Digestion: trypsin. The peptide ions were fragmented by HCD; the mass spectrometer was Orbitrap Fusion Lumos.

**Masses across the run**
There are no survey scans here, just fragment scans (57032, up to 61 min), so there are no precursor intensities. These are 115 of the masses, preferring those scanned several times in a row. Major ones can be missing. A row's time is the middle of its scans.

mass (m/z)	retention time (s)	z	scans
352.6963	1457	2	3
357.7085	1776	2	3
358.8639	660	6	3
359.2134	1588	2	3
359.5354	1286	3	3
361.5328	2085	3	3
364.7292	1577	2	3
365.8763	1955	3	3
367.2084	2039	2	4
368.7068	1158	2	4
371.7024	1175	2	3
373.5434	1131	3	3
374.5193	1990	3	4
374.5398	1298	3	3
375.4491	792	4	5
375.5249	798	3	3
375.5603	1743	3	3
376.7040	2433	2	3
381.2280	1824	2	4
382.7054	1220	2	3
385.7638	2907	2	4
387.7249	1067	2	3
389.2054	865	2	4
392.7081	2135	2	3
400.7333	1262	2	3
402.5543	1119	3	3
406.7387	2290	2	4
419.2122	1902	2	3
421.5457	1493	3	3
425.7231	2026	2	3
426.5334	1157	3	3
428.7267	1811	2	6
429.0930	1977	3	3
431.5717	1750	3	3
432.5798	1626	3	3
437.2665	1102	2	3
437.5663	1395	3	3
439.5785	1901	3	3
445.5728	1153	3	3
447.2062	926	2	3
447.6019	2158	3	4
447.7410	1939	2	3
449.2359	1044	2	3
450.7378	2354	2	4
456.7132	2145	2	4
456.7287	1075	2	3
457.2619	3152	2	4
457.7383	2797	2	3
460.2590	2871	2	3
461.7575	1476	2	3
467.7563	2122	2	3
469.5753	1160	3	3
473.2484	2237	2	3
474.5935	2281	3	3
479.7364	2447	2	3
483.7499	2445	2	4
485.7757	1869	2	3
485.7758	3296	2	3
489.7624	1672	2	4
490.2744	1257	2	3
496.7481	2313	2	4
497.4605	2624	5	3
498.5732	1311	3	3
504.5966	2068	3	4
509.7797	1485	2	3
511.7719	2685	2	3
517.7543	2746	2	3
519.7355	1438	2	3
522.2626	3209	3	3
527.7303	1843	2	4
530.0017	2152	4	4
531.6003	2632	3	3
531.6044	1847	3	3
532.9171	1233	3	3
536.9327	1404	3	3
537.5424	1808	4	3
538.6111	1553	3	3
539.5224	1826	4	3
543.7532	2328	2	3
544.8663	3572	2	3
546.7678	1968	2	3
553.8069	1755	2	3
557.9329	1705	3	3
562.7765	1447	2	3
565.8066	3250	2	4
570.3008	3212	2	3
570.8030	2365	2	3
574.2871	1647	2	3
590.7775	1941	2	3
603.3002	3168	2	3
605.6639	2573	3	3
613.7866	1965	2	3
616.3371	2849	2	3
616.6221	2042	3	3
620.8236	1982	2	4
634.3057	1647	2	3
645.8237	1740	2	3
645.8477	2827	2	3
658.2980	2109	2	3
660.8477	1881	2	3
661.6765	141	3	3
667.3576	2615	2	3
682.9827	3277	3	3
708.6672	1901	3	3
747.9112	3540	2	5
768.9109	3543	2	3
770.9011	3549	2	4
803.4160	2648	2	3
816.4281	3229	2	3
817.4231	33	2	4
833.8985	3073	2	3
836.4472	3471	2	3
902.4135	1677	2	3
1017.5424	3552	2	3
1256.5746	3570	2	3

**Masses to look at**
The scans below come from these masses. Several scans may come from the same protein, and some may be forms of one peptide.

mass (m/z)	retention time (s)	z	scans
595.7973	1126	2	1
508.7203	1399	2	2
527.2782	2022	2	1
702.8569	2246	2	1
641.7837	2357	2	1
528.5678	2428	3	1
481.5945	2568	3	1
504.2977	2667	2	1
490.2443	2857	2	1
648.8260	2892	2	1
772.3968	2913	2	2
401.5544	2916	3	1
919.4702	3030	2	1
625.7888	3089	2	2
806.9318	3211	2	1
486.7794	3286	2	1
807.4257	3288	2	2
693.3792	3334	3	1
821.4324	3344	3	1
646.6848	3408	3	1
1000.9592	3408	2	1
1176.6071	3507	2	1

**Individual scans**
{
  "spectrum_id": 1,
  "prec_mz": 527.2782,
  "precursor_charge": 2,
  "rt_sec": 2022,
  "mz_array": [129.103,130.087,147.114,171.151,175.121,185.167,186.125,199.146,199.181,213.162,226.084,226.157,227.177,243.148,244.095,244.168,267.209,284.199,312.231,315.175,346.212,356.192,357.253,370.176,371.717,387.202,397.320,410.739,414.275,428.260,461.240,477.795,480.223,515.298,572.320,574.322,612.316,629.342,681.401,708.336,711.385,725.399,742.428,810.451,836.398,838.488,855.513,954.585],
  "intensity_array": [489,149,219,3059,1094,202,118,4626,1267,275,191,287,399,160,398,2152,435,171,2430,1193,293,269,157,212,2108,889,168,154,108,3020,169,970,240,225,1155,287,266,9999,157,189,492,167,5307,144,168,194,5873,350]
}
What it could be:
1. (+27.99)-SQVHLDAGAK, low
Ions assigned: [(315.18, "a3"), (711.39, "y7"), (129.10, "y1-H2O"), (244.10, "b2"), (346.21, "y4"), (574.32, "y6"), (356.19, "y7^2"), (480.22, "b4"), (147.11, "y1"), (226.08, "b2-H2O"), (708.34, "b6"), (461.24, "y5"), (836.40, "b8"), (130.09, "y1-NH3"), (810.45, "y8")]

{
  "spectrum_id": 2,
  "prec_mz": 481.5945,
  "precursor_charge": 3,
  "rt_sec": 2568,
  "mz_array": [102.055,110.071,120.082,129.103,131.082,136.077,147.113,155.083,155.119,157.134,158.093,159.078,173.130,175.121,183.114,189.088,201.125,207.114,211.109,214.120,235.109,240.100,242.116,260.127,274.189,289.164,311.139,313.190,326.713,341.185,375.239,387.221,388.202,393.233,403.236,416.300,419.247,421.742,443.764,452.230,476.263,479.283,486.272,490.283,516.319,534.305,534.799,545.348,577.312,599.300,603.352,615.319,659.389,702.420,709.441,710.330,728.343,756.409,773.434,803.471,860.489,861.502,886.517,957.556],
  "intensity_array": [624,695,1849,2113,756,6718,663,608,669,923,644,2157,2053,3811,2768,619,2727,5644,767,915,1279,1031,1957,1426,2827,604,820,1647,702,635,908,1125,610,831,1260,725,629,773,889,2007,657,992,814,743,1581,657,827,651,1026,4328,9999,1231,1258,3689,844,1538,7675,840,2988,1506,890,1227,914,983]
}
What it could be:
1. EVEQAINNELKR, very high
Ions assigned: [(175.12, "y1"), (773.43, "y6"), (201.13, "a2"), (659.39, "y5"), (387.22, "y6^2"), (479.28, "y8^2"), (957.56, "y8"), (886.52, "y7"), (443.76, "y7^2"), (756.41, "y6-NH3"), (534.80, "y9-NH3^2"), (211.11, "b2-H2O"), (416.30, "y3"), (534.31, "y9-H2O^2"), (545.35, "y4"), (158.09, "y1-NH3"), (102.06, "a1")]
Likely also present: TGTVSLEVR, 2+, precursor 481.27. Ions: b2 159.08, b3 260.13, y2 274.19, y3 403.24, y4 516.32, y5 603.35, y6 702.42, y7 803.47, y8 860.49

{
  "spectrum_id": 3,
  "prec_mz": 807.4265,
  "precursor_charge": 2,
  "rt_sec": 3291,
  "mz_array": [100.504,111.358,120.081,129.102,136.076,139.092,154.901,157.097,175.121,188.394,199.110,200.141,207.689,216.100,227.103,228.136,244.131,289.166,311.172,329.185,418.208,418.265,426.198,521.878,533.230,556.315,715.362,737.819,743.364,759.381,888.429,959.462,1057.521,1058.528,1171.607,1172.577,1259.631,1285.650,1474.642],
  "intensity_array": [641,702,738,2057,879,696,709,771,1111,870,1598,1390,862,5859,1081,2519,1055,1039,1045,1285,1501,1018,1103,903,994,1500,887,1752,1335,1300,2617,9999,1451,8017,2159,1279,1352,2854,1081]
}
What it could be:
1. TNINLVAQ(+0.98)NINENR, moderate
2. TNINLVAQNIN(+0.98)ENR, very low
Ions assigned, taking the likeliest candidate: [(959.46, "y8"), (1058.53, "y9"), (216.10, "b2"), (1285.65, "y11"), (888.43, "y7"), (228.14, "internal-NI"), (1171.61, "y10"), (418.21, "y3"), (556.32, "b5"), (200.14, "internal-NI-CO"), (759.38, "y6"), (329.19, "b3"), (175.12, "y1"), (426.20, "b4-NH3"), (311.17, "b3-H2O"), (289.17, "y2")]

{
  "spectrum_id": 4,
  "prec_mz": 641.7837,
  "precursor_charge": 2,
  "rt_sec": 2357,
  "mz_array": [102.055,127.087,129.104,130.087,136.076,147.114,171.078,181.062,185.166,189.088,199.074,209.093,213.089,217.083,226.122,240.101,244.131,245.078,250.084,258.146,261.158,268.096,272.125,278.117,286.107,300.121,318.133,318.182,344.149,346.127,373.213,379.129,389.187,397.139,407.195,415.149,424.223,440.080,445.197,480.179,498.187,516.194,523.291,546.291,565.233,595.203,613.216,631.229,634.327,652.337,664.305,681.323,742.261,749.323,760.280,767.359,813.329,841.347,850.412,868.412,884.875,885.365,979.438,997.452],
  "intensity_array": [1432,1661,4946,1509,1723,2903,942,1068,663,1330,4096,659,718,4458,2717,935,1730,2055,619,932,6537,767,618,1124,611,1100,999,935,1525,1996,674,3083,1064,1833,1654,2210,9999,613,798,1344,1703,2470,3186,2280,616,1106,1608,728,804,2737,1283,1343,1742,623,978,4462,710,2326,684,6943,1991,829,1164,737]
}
What it could be:
1. (-17.03)-QSSETDEVYNK, very high
Ions assigned: [(424.22, "y3"), (868.41, "y7"), (261.16, "y2"), (129.10, "y1-H2O"), (767.36, "y6"), (217.08, "internal-SE"), (199.07, "b2"), (523.29, "y4"), (147.11, "y1"), (652.34, "y5"), (516.19, "b5"), (415.15, "b4"), (245.08, "internal-DE"), (346.13, "internal-ETD"), (397.14, "b4-H2O"), (742.26, "b7-H2O"), (244.13, "y2-NH3"), (136.08, "imm Y"), (498.19, "b5-H2O"), (407.20, "y3-NH3"), (613.22, "b6-H2O"), (344.15, "internal-DEV"), (130.09, "y1-NH3"), (102.06, "imm E"), (189.09, "internal-SE-CO"), (979.44, "y8-H2O"), (278.12, "internal-YN"), (300.12, "internal-SET-H2O"), (181.06, "b2-H2O"), (318.13, "internal-SET"), (760.28, "b7"), (171.08, "a2"), (634.33, "y5-H2O"), (445.20, "internal-TDEV"), (268.10, "b3-H2O"), (997.45, "y8"), (631.23, "b6"), (850.41, "y7-H2O"), (286.11, "b3")]

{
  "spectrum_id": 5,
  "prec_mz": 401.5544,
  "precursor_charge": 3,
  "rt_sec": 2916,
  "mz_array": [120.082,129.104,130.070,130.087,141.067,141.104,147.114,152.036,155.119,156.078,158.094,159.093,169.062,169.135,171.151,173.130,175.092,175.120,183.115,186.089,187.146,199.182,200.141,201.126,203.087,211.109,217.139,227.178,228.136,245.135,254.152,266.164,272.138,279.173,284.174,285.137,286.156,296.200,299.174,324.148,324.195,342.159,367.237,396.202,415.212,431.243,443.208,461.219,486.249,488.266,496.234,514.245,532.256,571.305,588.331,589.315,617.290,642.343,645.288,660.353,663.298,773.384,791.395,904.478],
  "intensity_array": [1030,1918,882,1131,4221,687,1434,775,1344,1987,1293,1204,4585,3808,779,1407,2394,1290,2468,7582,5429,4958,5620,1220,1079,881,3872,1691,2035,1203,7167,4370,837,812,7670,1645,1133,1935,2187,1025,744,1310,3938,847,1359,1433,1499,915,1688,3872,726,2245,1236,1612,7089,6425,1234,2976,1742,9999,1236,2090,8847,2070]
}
What it could be:
1. ANIIMATGFHK, very high
Ions assigned: [(660.35, "y6"), (791.40, "y7"), (284.17, "y2"), (186.09, "b2"), (589.32, "y5"), (200.14, "internal-NI-CO"), (199.18, "internal-II-CO"), (169.06, "b2-NH3"), (266.16, "y2-H2O"), (217.14, "internal-IM-CO"), (488.27, "y4"), (642.34, "y6-H2O"), (175.09, "internal-MA-CO"), (299.17, "b3"), (773.38, "y7-H2O"), (904.48, "y8"), (228.14, "internal-NI"), (129.10, "y1-H2O"), (227.18, "internal-II"), (285.14, "internal-FH"), (571.31, "y5-H2O"), (443.21, "internal-TGFH"), (147.11, "y1"), (431.24, "y3"), (342.16, "internal-GFH"), (158.09, "a2"), (245.14, "internal-IM"), (286.16, "y5-H2O^2"), (130.09, "y1-NH3"), (203.09, "internal-MA"), (120.08, "imm F"), (396.20, "y7^2")]

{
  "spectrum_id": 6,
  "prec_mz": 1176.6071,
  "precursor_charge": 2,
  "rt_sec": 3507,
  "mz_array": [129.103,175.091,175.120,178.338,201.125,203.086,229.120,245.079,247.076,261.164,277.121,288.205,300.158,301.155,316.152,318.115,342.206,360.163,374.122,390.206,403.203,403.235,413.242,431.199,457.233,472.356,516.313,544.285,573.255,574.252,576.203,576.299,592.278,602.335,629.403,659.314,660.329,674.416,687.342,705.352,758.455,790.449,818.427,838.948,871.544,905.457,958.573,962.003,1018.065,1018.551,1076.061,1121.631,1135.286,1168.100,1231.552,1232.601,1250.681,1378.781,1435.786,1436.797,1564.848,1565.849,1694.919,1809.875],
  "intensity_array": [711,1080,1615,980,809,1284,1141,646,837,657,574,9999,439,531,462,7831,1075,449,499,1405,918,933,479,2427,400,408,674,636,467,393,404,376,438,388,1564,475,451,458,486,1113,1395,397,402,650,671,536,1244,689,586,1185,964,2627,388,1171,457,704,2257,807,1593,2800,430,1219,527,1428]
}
What it could be:
1. AMDLLDEEGKEYSIELIDLR, high
Ions assigned: [(288.21, "y2"), (318.12, "b3"), (1121.63, "y9"), (431.20, "b4"), (1250.68, "y10"), (175.12, "y1"), (1435.79, "y12"), (629.40, "y5"), (758.46, "y6"), (203.09, "b2"), (958.57, "y8"), (1168.10, "precursor-NH3^2"), (229.12, "internal-DL"), (175.09, "a2"), (342.21, "internal-DLL"), (403.24, "y3"), (403.20, "a4"), (247.08, "internal-MD"), (201.13, "internal-SI"), (1378.78, "y11"), (516.31, "y4"), (871.54, "y7"), (245.08, "internal-DE"), (544.29, "b5"), (374.12, "internal-DEE"), (659.31, "b6"), (1231.55, "b11"), (360.16, "internal-MDL"), (1564.85, "y13"), (457.23, "internal-DLLD")]

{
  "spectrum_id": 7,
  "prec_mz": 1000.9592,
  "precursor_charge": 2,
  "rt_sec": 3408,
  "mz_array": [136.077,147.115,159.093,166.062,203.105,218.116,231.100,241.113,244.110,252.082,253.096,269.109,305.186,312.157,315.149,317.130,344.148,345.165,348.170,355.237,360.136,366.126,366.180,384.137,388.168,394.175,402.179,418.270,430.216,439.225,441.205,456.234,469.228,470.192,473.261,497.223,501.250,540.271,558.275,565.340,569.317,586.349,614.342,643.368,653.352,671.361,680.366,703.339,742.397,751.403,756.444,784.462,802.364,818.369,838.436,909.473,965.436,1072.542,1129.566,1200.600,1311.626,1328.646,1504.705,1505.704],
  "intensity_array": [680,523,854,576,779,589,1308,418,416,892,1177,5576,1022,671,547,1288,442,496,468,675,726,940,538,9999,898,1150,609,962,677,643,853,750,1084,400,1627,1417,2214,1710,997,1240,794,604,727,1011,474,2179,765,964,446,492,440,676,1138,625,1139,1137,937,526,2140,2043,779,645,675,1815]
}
What it could be:
1. MHDIPVDEVFDYTYEK, very high
Ions assigned: [(384.14, "b3"), (269.11, "b2"), (540.27, "y4"), (497.22, "b4"), (469.23, "a4"), (703.34, "y5"), (366.13, "b3-H2O"), (965.44, "y7"), (441.21, "internal-PVDE"), (136.08, "imm Y"), (1504.71, "y12"), (312.16, "internal-PVD"), (439.23, "y3"), (818.37, "y6"), (366.18, "internal-HDI"), (147.12, "y1"), (344.15, "internal-VDE"), (241.11, "a2")]

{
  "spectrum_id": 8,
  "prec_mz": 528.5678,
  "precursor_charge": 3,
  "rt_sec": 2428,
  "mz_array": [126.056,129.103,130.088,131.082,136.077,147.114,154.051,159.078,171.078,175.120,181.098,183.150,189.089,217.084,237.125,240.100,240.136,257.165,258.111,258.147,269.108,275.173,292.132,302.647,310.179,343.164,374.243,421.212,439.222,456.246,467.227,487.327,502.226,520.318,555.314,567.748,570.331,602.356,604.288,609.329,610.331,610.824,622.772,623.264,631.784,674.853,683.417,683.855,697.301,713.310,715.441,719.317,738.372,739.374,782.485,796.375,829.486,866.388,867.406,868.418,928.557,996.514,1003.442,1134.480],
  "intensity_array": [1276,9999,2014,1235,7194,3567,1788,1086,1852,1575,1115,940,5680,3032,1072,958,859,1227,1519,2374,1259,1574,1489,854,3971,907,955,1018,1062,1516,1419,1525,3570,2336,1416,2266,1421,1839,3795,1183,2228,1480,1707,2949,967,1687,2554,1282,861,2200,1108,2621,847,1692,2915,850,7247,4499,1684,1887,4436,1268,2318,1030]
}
What it could be:
1. GTYQMHFDHYER, very high
Ions assigned: [(136.08, "imm Y"), (866.39, "y6"), (604.29, "y4"), (502.23, "y7^2"), (623.26, "y9-NH3^2"), (719.32, "y5"), (1003.44, "y7"), (567.75, "y8^2"), (713.31, "y10^2"), (622.77, "y9-H2O^2"), (175.12, "y1"), (467.23, "y3"), (131.08, "a2"), (159.08, "b2"), (1134.48, "y8"), (631.78, "y9^2"), (302.65, "y4^2")]
Likely also present: KVNIDLVQK, 2+, precursor 528.83. Ions: y1 147.11, y2 275.17, y3 374.24, y4 487.33, b5 570.33, y5 602.36, b6 683.42, y6 715.44, b7 782.49, y7 829.49, y8 928.56

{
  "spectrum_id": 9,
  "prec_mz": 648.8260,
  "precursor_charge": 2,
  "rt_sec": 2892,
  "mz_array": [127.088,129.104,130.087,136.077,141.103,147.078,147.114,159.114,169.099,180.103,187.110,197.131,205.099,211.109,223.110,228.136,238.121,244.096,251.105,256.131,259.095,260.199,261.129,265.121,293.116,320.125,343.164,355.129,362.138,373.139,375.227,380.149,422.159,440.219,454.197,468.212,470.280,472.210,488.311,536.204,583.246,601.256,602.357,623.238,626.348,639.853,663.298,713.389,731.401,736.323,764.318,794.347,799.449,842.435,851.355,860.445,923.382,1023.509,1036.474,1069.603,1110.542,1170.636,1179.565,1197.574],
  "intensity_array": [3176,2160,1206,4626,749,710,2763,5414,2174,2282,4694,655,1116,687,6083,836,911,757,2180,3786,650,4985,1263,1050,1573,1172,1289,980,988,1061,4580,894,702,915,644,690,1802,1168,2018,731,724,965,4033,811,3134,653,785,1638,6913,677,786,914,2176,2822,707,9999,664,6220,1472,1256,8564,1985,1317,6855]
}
What it could be:
1. VSSYEENIDLK, very high
Ions assigned: [(860.45, "y7"), (1110.54, "y9"), (731.40, "y6"), (1197.57, "y10"), (1023.51, "y8"), (223.11, "internal-SY-CO"), (159.11, "a2"), (260.20, "y2"), (187.11, "b2"), (136.08, "imm Y"), (375.23, "y3"), (602.36, "y5"), (256.13, "b3-H2O"), (842.44, "y7-H2O"), (147.11, "y1"), (251.11, "internal-SY"), (169.10, "b2-H2O"), (129.10, "y1-H2O"), (488.31, "y4"), (713.39, "y6-H2O"), (293.12, "internal-YE"), (1179.57, "y10-H2O"), (343.16, "internal-NID"), (130.09, "y1-NH3"), (472.21, "internal-ENID"), (373.14, "internal-EEN"), (265.12, "internal-YE-CO"), (362.14, "internal-SYE-H2O"), (355.13, "internal-EEN-H2O"), (380.15, "internal-SYE"), (228.14, "internal-NI"), (244.10, "internal-EN"), (536.20, "internal-YEEN"), (422.16, "internal-YEE"), (259.10, "internal-EE")]
Likely also present: LM(+15.99)IEMDGTENK, 2+, precursor 648.80. Ions: b2 261.13, y6 663.30, y7 794.35, y8 923.38, y9 1036.47

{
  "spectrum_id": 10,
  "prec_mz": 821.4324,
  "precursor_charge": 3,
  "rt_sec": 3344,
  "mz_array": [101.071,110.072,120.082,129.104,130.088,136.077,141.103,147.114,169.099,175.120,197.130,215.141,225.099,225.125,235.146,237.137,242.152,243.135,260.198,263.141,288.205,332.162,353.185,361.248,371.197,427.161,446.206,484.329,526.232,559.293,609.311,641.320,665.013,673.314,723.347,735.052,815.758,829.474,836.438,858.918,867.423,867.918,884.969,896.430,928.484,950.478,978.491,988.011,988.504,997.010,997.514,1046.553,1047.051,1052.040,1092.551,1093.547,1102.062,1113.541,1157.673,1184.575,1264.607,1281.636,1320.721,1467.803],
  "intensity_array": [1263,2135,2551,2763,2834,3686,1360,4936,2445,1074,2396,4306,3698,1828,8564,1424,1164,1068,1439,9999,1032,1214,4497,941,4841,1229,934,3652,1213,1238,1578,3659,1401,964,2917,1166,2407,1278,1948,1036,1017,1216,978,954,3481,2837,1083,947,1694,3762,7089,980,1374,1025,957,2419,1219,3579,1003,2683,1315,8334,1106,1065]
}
What it could be:
1. EIQVHSSDVFYATRPLEETIK, very high
Ions assigned: [(997.51, "y17^2 isotope"), (147.11, "y1"), (371.20, "b3"), (353.19, "b3-H2O"), (215.14, "a2"), (997.01, "y17^2"), (136.08, "imm Y"), (928.48, "y16^2"), (130.09, "y1-NH3"), (129.10, "y1-H2O"), (120.08, "imm F"), (1093.55, "b19-NH3^2"), (815.76, "precursor-NH3^3"), (110.07, "imm H"), (225.13, "b2-H2O"), (988.50, "y17-NH3^2"), (260.20, "y2"), (237.14, "y4-NH3^2"), (1047.05, "y18^2 isotope"), (829.47, "y7"), (101.07, "imm Q"), (427.16, "internal-HSSD"), (1102.06, "y19-NH3^2"), (1320.72, "y11"), (978.49, "b17-NH3^2"), (243.14, "b2"), (1467.80, "y12"), (1157.67, "y10"), (1046.55, "y18^2"), (884.97, "y15^2"), (896.43, "b8"), (988.01, "y17-H2O^2"), (361.25, "y3")]

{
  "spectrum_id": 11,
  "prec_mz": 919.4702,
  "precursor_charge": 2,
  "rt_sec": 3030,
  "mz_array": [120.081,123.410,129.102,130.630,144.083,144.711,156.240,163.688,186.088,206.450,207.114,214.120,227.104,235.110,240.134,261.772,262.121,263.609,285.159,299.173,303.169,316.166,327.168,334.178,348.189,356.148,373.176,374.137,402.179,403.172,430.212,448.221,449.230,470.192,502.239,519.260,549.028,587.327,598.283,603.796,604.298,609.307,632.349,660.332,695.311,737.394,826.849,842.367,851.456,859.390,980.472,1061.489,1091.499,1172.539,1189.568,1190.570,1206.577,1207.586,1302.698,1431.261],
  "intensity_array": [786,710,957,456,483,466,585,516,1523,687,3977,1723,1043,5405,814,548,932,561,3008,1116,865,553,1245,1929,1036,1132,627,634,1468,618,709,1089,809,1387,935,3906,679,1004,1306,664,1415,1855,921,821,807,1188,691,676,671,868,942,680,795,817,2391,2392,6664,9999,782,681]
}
What it could be:
1. SFVNALPEENKNFNSK, very high
Ions assigned: [(1206.58, "y10"), (235.11, "b2"), (207.11, "a2"), (519.26, "b5"), (285.16, "internal-VNA"), (1190.57, "y10-NH3 isotope"), (1189.57, "y10-NH3"), (334.18, "b3"), (609.31, "y5"), (214.12, "internal-VN"), (186.09, "internal-NA"), (470.19, "internal-PEEN"), (598.28, "internal-PEENK"), (737.39, "y6"), (356.15, "internal-PEE"), (299.17, "internal-NAL"), (448.22, "b4"), (227.10, "internal-PE"), (348.19, "y3"), (129.10, "y1-H2O"), (980.47, "y8"), (502.24, "b5-NH3"), (262.12, "internal-NF"), (632.35, "b6"), (660.33, "y11^2"), (1091.50, "y9-H2O"), (120.08, "imm F"), (430.21, "b4-H2O"), (851.46, "y7"), (603.80, "y10^2"), (316.17, "b3-H2O")]

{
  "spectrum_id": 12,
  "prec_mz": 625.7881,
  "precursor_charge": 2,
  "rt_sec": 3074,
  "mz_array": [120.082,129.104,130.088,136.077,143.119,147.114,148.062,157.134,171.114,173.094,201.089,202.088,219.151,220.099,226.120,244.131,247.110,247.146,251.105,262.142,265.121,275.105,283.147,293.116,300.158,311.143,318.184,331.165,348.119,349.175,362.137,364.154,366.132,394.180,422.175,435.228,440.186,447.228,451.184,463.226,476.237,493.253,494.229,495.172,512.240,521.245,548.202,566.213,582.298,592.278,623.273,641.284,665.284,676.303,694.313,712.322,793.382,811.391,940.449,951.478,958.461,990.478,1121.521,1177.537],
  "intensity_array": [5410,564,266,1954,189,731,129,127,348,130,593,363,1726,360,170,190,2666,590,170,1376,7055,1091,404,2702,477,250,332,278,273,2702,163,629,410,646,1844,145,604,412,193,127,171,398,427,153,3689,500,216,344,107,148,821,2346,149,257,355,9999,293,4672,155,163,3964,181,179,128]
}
What it could be:
1. EYFVAEYSDK, very high
Ions assigned: [(712.32, "y6"), (265.12, "a2"), (120.08, "imm F"), (811.39, "y7"), (958.46, "y8"), (512.24, "y4"), (293.12, "b2"), (349.18, "y3"), (641.28, "y5"), (136.08, "imm Y"), (422.18, "b3-H2O"), (219.15, "internal-FV-CO"), (262.14, "y2"), (275.11, "b2-H2O"), (623.27, "y5-H2O"), (147.11, "y1"), (364.15, "internal-AEY"), (440.19, "b3"), (201.09, "internal-AE"), (247.15, "internal-FV"), (129.10, "y1-H2O"), (521.25, "b4-H2O"), (300.16, "internal-VAE"), (494.23, "y4-H2O"), (447.23, "internal-FVAE"), (366.13, "internal-YSD"), (283.15, "internal-YF-CO"), (694.31, "y6-H2O"), (171.11, "internal-VA"), (318.18, "internal-FVA"), (793.38, "y7-H2O"), (331.17, "y3-H2O"), (348.12, "internal-YSD-H2O"), (130.09, "y1-NH3"), (311.14, "internal-YF"), (451.18, "internal-AEYS"), (244.13, "y2-H2O"), (143.12, "internal-VA-CO"), (1121.52, "y9"), (251.11, "internal-YS"), (940.45, "y8-H2O"), (592.28, "b5-H2O"), (173.09, "internal-AE-CO"), (463.23, "internal-VAEY")]

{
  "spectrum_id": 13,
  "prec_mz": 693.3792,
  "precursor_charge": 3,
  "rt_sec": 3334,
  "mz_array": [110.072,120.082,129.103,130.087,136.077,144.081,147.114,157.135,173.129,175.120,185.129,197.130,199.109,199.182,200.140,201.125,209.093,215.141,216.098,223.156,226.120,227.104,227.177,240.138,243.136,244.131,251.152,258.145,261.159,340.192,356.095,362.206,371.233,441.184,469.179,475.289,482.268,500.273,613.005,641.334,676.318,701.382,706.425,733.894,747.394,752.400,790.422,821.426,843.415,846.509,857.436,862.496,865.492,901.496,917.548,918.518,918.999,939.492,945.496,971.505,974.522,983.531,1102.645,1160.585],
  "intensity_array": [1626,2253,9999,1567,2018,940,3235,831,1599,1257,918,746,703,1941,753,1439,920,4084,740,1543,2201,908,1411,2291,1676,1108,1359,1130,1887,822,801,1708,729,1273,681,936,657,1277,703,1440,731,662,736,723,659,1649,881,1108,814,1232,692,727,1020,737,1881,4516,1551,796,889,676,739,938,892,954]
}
What it could be:
1. IEKEIEDLDKLNYLTNK, very high
Ions assigned: [(129.10, "y1-H2O"), (215.14, "a2"), (147.11, "y1"), (136.08, "imm Y"), (261.16, "y2"), (362.21, "y3"), (243.14, "b2"), (752.40, "y6"), (130.09, "y1-NH3"), (500.27, "b4"), (244.13, "y2-NH3"), (865.49, "y7"), (475.29, "y4"), (974.52, "y16-NH3^2"), (371.23, "b3"), (857.44, "b7"), (482.27, "b4-H2O")]

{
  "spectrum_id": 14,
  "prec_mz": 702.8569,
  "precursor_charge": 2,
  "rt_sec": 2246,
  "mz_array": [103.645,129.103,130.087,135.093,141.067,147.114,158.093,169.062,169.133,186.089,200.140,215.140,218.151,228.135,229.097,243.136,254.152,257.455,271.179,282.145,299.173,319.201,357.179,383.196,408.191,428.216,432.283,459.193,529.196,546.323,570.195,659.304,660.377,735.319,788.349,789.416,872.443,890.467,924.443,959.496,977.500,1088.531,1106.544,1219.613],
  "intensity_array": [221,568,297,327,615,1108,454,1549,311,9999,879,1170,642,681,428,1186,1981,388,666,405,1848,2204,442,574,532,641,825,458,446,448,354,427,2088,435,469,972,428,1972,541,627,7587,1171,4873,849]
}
What it could be:
1. ANIESTENNITAK, very high
Ions assigned: [(186.09, "b2"), (977.50, "y9"), (1106.54, "y10"), (319.20, "y3"), (660.38, "y6"), (890.47, "y8"), (299.17, "b3"), (169.06, "b2-NH3"), (243.14, "internal-IE"), (1088.53, "y10-H2O"), (215.14, "internal-IT"), (147.11, "y1"), (789.42, "y7"), (200.14, "y2-H2O"), (1219.61, "y11"), (432.28, "y4"), (228.14, "internal-NI"), (271.18, "a3"), (218.15, "y2"), (428.22, "b4"), (959.50, "y9-H2O"), (129.10, "y1-H2O"), (158.09, "a2"), (546.32, "y5"), (357.18, "internal-NIE"), (229.10, "internal-NN"), (872.44, "y8-H2O"), (282.15, "b3-NH3"), (130.09, "y1-NH3")]

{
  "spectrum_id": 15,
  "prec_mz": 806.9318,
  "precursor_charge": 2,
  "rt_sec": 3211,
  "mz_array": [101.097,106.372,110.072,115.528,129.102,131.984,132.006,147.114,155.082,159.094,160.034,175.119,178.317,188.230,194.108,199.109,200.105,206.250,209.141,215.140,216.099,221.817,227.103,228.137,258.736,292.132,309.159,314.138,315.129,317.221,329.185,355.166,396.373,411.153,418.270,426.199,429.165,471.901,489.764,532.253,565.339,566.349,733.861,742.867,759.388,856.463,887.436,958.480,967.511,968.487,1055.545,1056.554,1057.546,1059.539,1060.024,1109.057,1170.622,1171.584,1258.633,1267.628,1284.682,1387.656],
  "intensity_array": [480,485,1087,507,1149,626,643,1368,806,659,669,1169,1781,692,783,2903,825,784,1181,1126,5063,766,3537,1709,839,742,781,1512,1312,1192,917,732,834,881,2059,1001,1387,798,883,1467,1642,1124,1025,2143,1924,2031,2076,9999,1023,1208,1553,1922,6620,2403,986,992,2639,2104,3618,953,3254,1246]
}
What it could be:
1. TNINLVAQNINENR, very high
Ions assigned: [(958.48, "y8"), (1057.55, "y9"), (216.10, "b2"), (1284.68, "y11"), (1170.62, "y10"), (887.44, "y7"), (759.39, "y6"), (532.25, "y4"), (175.12, "y1"), (426.20, "b4-NH3"), (1267.63, "y11-NH3"), (329.19, "b3")]
Likely also present: AGPESDAQYQFTGIK, 2+, precursor 806.40. Ions: y1 147.11, y3 317.22, b4 355.17, y4 418.27, y5 565.34, y7 856.46

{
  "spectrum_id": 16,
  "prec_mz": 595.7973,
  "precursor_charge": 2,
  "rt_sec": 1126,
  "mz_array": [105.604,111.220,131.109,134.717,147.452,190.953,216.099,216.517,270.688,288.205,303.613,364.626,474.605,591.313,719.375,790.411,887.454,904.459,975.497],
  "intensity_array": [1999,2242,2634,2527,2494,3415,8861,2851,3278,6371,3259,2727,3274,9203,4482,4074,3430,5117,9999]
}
What it could be:
1. TNANAQTSDLR, very high
Ions assigned: [(975.50, "y9"), (591.31, "y5"), (216.10, "b2"), (288.21, "y2"), (904.46, "y8"), (719.38, "y6"), (790.41, "y7")]

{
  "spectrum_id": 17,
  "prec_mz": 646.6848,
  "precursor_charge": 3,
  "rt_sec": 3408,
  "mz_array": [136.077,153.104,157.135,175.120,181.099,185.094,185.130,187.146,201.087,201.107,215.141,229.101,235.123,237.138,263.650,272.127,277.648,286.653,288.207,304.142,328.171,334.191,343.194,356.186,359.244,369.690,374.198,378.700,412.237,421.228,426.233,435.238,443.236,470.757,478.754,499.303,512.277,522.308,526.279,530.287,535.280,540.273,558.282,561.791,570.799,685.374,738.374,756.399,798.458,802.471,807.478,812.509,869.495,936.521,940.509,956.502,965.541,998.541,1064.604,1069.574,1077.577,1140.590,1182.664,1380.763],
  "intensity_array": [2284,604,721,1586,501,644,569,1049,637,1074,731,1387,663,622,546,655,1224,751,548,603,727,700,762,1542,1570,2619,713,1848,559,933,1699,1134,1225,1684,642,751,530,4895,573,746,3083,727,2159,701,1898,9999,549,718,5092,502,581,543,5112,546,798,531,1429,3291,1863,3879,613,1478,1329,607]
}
What it could be:
1. SPHVHPTLAEALYYAIR, very high
Ions assigned: [(685.37, "y5"), (869.50, "y7"), (798.46, "y6"), (522.31, "y4"), (1069.57, "y9"), (998.54, "y8"), (535.28, "b10^2"), (369.69, "b7-H2O^2"), (136.08, "imm Y"), (558.28, "b5"), (570.80, "b11^2"), (378.70, "b7^2"), (426.23, "b8-H2O^2"), (470.76, "b9^2"), (175.12, "y1"), (359.24, "y3"), (1140.59, "b11"), (1182.66, "y10"), (435.24, "b8^2"), (187.15, "internal-TL-CO"), (940.51, "b9"), (343.19, "y5^2"), (530.29, "a5"), (215.14, "internal-TL"), (328.17, "b6^2"), (540.27, "b5-H2O"), (157.14, "internal-LA-CO"), (374.20, "internal-HVH"), (561.79, "b11-H2O^2"), (334.19, "internal-PHV"), (235.12, "internal-PH"), (272.13, "internal-AEA"), (185.09, "b2"), (201.09, "internal-AE"), (237.14, "internal-HV"), (1380.76, "y12"), (304.14, "b3-H2O"), (526.28, "b10-H2O^2"), (185.13, "internal-LA"), (738.37, "b7-H2O"), (288.21, "y2"), (512.28, "internal-PTLAE")]

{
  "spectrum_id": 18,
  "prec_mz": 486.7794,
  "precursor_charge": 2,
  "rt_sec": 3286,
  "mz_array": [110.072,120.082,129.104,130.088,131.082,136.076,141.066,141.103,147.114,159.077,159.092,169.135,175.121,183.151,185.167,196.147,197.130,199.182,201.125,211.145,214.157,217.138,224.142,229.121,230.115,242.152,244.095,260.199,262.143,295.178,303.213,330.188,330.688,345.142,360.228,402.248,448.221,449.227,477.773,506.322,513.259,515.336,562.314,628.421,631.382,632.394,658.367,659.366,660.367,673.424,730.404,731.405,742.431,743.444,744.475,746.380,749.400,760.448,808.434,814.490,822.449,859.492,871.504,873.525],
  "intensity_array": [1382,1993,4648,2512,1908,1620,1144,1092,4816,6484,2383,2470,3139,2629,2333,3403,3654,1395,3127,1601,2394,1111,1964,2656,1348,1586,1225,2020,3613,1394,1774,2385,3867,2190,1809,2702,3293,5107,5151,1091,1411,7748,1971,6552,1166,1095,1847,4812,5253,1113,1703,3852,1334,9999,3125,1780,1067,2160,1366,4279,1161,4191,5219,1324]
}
What it could be:
1. TGADILNIR, very high
Ions assigned: [(743.44, "y6"), (515.34, "y4"), (628.42, "y5"), (159.08, "b2"), (871.50, "y8"), (477.77, "precursor-H2O^2"), (814.49, "y7"), (175.12, "y1"), (402.25, "y3"), (345.14, "b4"), (131.08, "a2"), (230.12, "b3"), (244.10, "internal-GAD"), (141.07, "b2-H2O")]

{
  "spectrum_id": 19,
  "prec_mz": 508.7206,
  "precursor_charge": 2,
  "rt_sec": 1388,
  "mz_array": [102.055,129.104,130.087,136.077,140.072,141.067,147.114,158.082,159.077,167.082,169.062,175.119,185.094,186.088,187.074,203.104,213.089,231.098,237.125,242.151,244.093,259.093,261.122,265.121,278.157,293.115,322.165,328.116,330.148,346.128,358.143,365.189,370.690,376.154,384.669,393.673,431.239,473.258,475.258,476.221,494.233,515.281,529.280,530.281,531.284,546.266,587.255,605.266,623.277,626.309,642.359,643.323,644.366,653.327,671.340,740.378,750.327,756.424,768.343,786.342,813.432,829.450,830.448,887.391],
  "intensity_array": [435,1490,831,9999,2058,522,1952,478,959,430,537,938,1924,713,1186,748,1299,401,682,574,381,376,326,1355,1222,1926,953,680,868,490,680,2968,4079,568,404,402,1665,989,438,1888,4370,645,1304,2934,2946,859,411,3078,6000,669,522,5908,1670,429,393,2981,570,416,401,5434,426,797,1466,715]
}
What it could be:
1. ETYEESMK, very high
Ions assigned: [(136.08, "imm Y"), (623.28, "y5"), (786.34, "y6"), (494.23, "y4"), (605.27, "y5-H2O"), (365.19, "y3"), (147.11, "y1"), (293.12, "internal-YE"), (476.22, "y4-H2O"), (129.10, "y1-H2O"), (265.12, "internal-TY"), (213.09, "b2-H2O"), (278.16, "y2"), (130.09, "y1-NH3"), (203.10, "a2"), (887.39, "y7"), (237.13, "internal-TY-CO"), (328.12, "internal-EES-H2O"), (376.15, "b3-H2O"), (346.13, "internal-EES"), (102.06, "a1"), (384.67, "y6-H2O^2"), (393.67, "y6^2"), (231.10, "b2"), (259.09, "internal-EE")]

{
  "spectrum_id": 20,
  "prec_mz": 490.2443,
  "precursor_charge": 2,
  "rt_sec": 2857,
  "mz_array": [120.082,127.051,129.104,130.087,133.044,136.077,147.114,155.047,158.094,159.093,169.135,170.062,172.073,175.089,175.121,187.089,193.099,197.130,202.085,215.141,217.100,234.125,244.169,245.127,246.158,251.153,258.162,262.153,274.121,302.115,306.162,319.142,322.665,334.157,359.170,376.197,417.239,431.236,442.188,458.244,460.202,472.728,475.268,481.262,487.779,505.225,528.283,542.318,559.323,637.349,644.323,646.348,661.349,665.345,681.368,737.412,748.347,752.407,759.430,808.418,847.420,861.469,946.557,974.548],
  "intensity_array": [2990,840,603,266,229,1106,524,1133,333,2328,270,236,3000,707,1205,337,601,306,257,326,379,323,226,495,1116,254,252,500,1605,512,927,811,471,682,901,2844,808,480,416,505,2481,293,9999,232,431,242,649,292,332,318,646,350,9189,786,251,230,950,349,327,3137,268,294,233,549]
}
What it could be:
1. GNFWVNSR, very high
Ions assigned: [(475.27, "y4"), (661.35, "y5"), (808.42, "y6"), (172.07, "b2"), (120.08, "imm F"), (376.20, "y3"), (159.09, "imm W"), (175.12, "y1"), (155.05, "b2-NH3"), (306.16, "internal-FW-CO"), (359.17, "y3-NH3"), (319.14, "b3"), (334.16, "internal-FW"), (644.32, "y5-NH3"), (302.12, "b3-NH3"), (458.24, "y4-NH3"), (262.15, "y2"), (245.13, "y2-NH3"), (322.67, "y5-NH3^2"), (158.09, "y1-NH3"), (202.09, "internal-NS"), (505.23, "b4")]

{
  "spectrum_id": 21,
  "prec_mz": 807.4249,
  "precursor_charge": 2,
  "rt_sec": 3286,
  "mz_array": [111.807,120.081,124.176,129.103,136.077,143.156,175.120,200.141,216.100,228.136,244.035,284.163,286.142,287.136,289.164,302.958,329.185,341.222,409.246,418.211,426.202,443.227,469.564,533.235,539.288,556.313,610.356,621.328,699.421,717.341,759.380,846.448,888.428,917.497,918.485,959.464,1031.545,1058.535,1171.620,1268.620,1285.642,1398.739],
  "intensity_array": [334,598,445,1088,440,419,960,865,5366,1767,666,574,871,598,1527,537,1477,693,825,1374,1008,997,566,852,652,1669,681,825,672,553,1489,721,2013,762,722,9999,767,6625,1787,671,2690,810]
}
Against scan 15, this peptide measures about 0.99 Da heavier. Recurring here: scan 15's b2, b3, y1 and y6. Moved by the same mass: that scan's y7 to 888.43, y8 to 959.46, y9 to 1058.54, y10 to 1171.62, y11 to 1285.64.
What it could be:
1. TNINLVAQ(+0.98)NINENR, moderate
2. TNINLVAQNIN(+0.98)ENR, very low
Ions assigned, taking the likeliest candidate: [(959.46, "y8"), (1058.54, "y9"), (216.10, "b2"), (1285.64, "y11"), (888.43, "y7"), (1171.62, "y10"), (228.14, "internal-NI"), (556.31, "b5"), (289.16, "y2"), (759.38, "y6"), (329.19, "b3"), (418.21, "y3"), (426.20, "b4-NH3"), (443.23, "b4"), (175.12, "y1"), (200.14, "internal-NI-CO"), (1398.74, "y12"), (341.22, "internal-INL"), (1268.62, "y11-NH3"), (539.29, "b5-NH3")]

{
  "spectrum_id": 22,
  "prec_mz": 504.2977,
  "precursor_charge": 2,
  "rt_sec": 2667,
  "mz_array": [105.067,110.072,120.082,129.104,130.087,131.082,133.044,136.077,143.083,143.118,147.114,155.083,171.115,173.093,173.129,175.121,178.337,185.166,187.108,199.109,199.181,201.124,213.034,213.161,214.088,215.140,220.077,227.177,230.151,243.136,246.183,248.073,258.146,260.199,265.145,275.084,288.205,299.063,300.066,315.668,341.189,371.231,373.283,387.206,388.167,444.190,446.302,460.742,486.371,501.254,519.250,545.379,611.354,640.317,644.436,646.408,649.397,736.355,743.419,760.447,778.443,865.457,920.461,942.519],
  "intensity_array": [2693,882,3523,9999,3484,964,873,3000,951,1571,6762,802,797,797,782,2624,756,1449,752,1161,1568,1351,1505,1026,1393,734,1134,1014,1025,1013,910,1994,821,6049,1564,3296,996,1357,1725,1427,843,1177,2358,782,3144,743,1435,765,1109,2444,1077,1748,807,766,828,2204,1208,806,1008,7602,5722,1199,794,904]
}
What it could be:
1. TKEFLELK, high
Ions assigned: [(129.10, "y1-H2O"), (147.11, "y1"), (260.20, "y2"), (778.44, "y6"), (120.08, "imm F"), (130.09, "y1-NH3"), (649.40, "y5"), (371.23, "y3-H2O"), (519.25, "internal-EFLE"), (230.15, "b2"), (341.19, "b3-H2O")]

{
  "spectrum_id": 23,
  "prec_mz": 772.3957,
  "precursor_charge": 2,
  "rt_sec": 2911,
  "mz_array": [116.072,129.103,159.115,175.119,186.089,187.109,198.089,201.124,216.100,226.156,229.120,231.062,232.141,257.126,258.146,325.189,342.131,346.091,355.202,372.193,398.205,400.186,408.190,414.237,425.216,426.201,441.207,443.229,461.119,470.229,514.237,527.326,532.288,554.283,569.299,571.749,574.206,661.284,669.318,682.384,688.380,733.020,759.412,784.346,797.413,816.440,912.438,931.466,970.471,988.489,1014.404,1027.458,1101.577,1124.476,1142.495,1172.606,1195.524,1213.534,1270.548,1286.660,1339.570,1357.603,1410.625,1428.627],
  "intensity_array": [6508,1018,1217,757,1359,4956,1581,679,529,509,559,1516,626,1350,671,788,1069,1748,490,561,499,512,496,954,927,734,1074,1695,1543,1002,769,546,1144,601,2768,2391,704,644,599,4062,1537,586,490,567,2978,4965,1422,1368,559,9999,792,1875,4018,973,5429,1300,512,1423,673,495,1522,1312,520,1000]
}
What it could be:
1. SVANAIGDGAGVSNVGR, high
Ions assigned: [(988.49, "y11"), (816.44, "y9"), (187.11, "b2"), (1101.58, "y12"), (443.23, "b5"), (688.38, "y7"), (931.47, "y10"), (186.09, "internal-GAG"), (257.13, "internal-ANA"), (1172.61, "y13"), (159.12, "a2"), (532.29, "y5"), (425.22, "b5-H2O"), (175.12, "y1"), (426.20, "b5-NH3"), (258.15, "b3"), (232.14, "y2"), (372.19, "b4"), (970.47, "y11-H2O"), (1286.66, "y14"), (759.41, "y8")]

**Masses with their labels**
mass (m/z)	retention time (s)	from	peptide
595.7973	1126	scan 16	TNANAQTSDLR
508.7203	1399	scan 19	ETYEESMK
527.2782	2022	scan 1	(+27.99)-SQVHLDAGAK (only a guess)
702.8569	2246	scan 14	ANIESTENNITAK
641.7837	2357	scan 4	(-17.03)-QSSETDEVYNK
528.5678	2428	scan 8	GTYQMHFDHYER
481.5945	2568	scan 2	EVEQAINNELKR
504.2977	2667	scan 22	TKEFLELK
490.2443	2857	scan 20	GNFWVNSR
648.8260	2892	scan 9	VSSYEENIDLK
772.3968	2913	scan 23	SVANAIGDGAGVSNVGR
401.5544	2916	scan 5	ANIIMATGFHK
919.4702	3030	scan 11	SFVNALPEENKNFNSK
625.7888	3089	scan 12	EYFVAEYSDK
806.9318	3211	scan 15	TNINLVAQNINENR
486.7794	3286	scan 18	TGADILNIR
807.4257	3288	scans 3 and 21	TNINLVAQ(+0.98)NINENR (site uncertain)
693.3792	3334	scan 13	IEKEIEDLDKLNYLTNK
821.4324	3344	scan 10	EIQVHSSDVFYATRPLEETIK
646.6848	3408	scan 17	SPHVHPTLAEALYYAIR
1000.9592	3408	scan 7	MHDIPVDEVFDYTYEK
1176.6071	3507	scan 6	AMDLLDEEGKEYSIELIDLR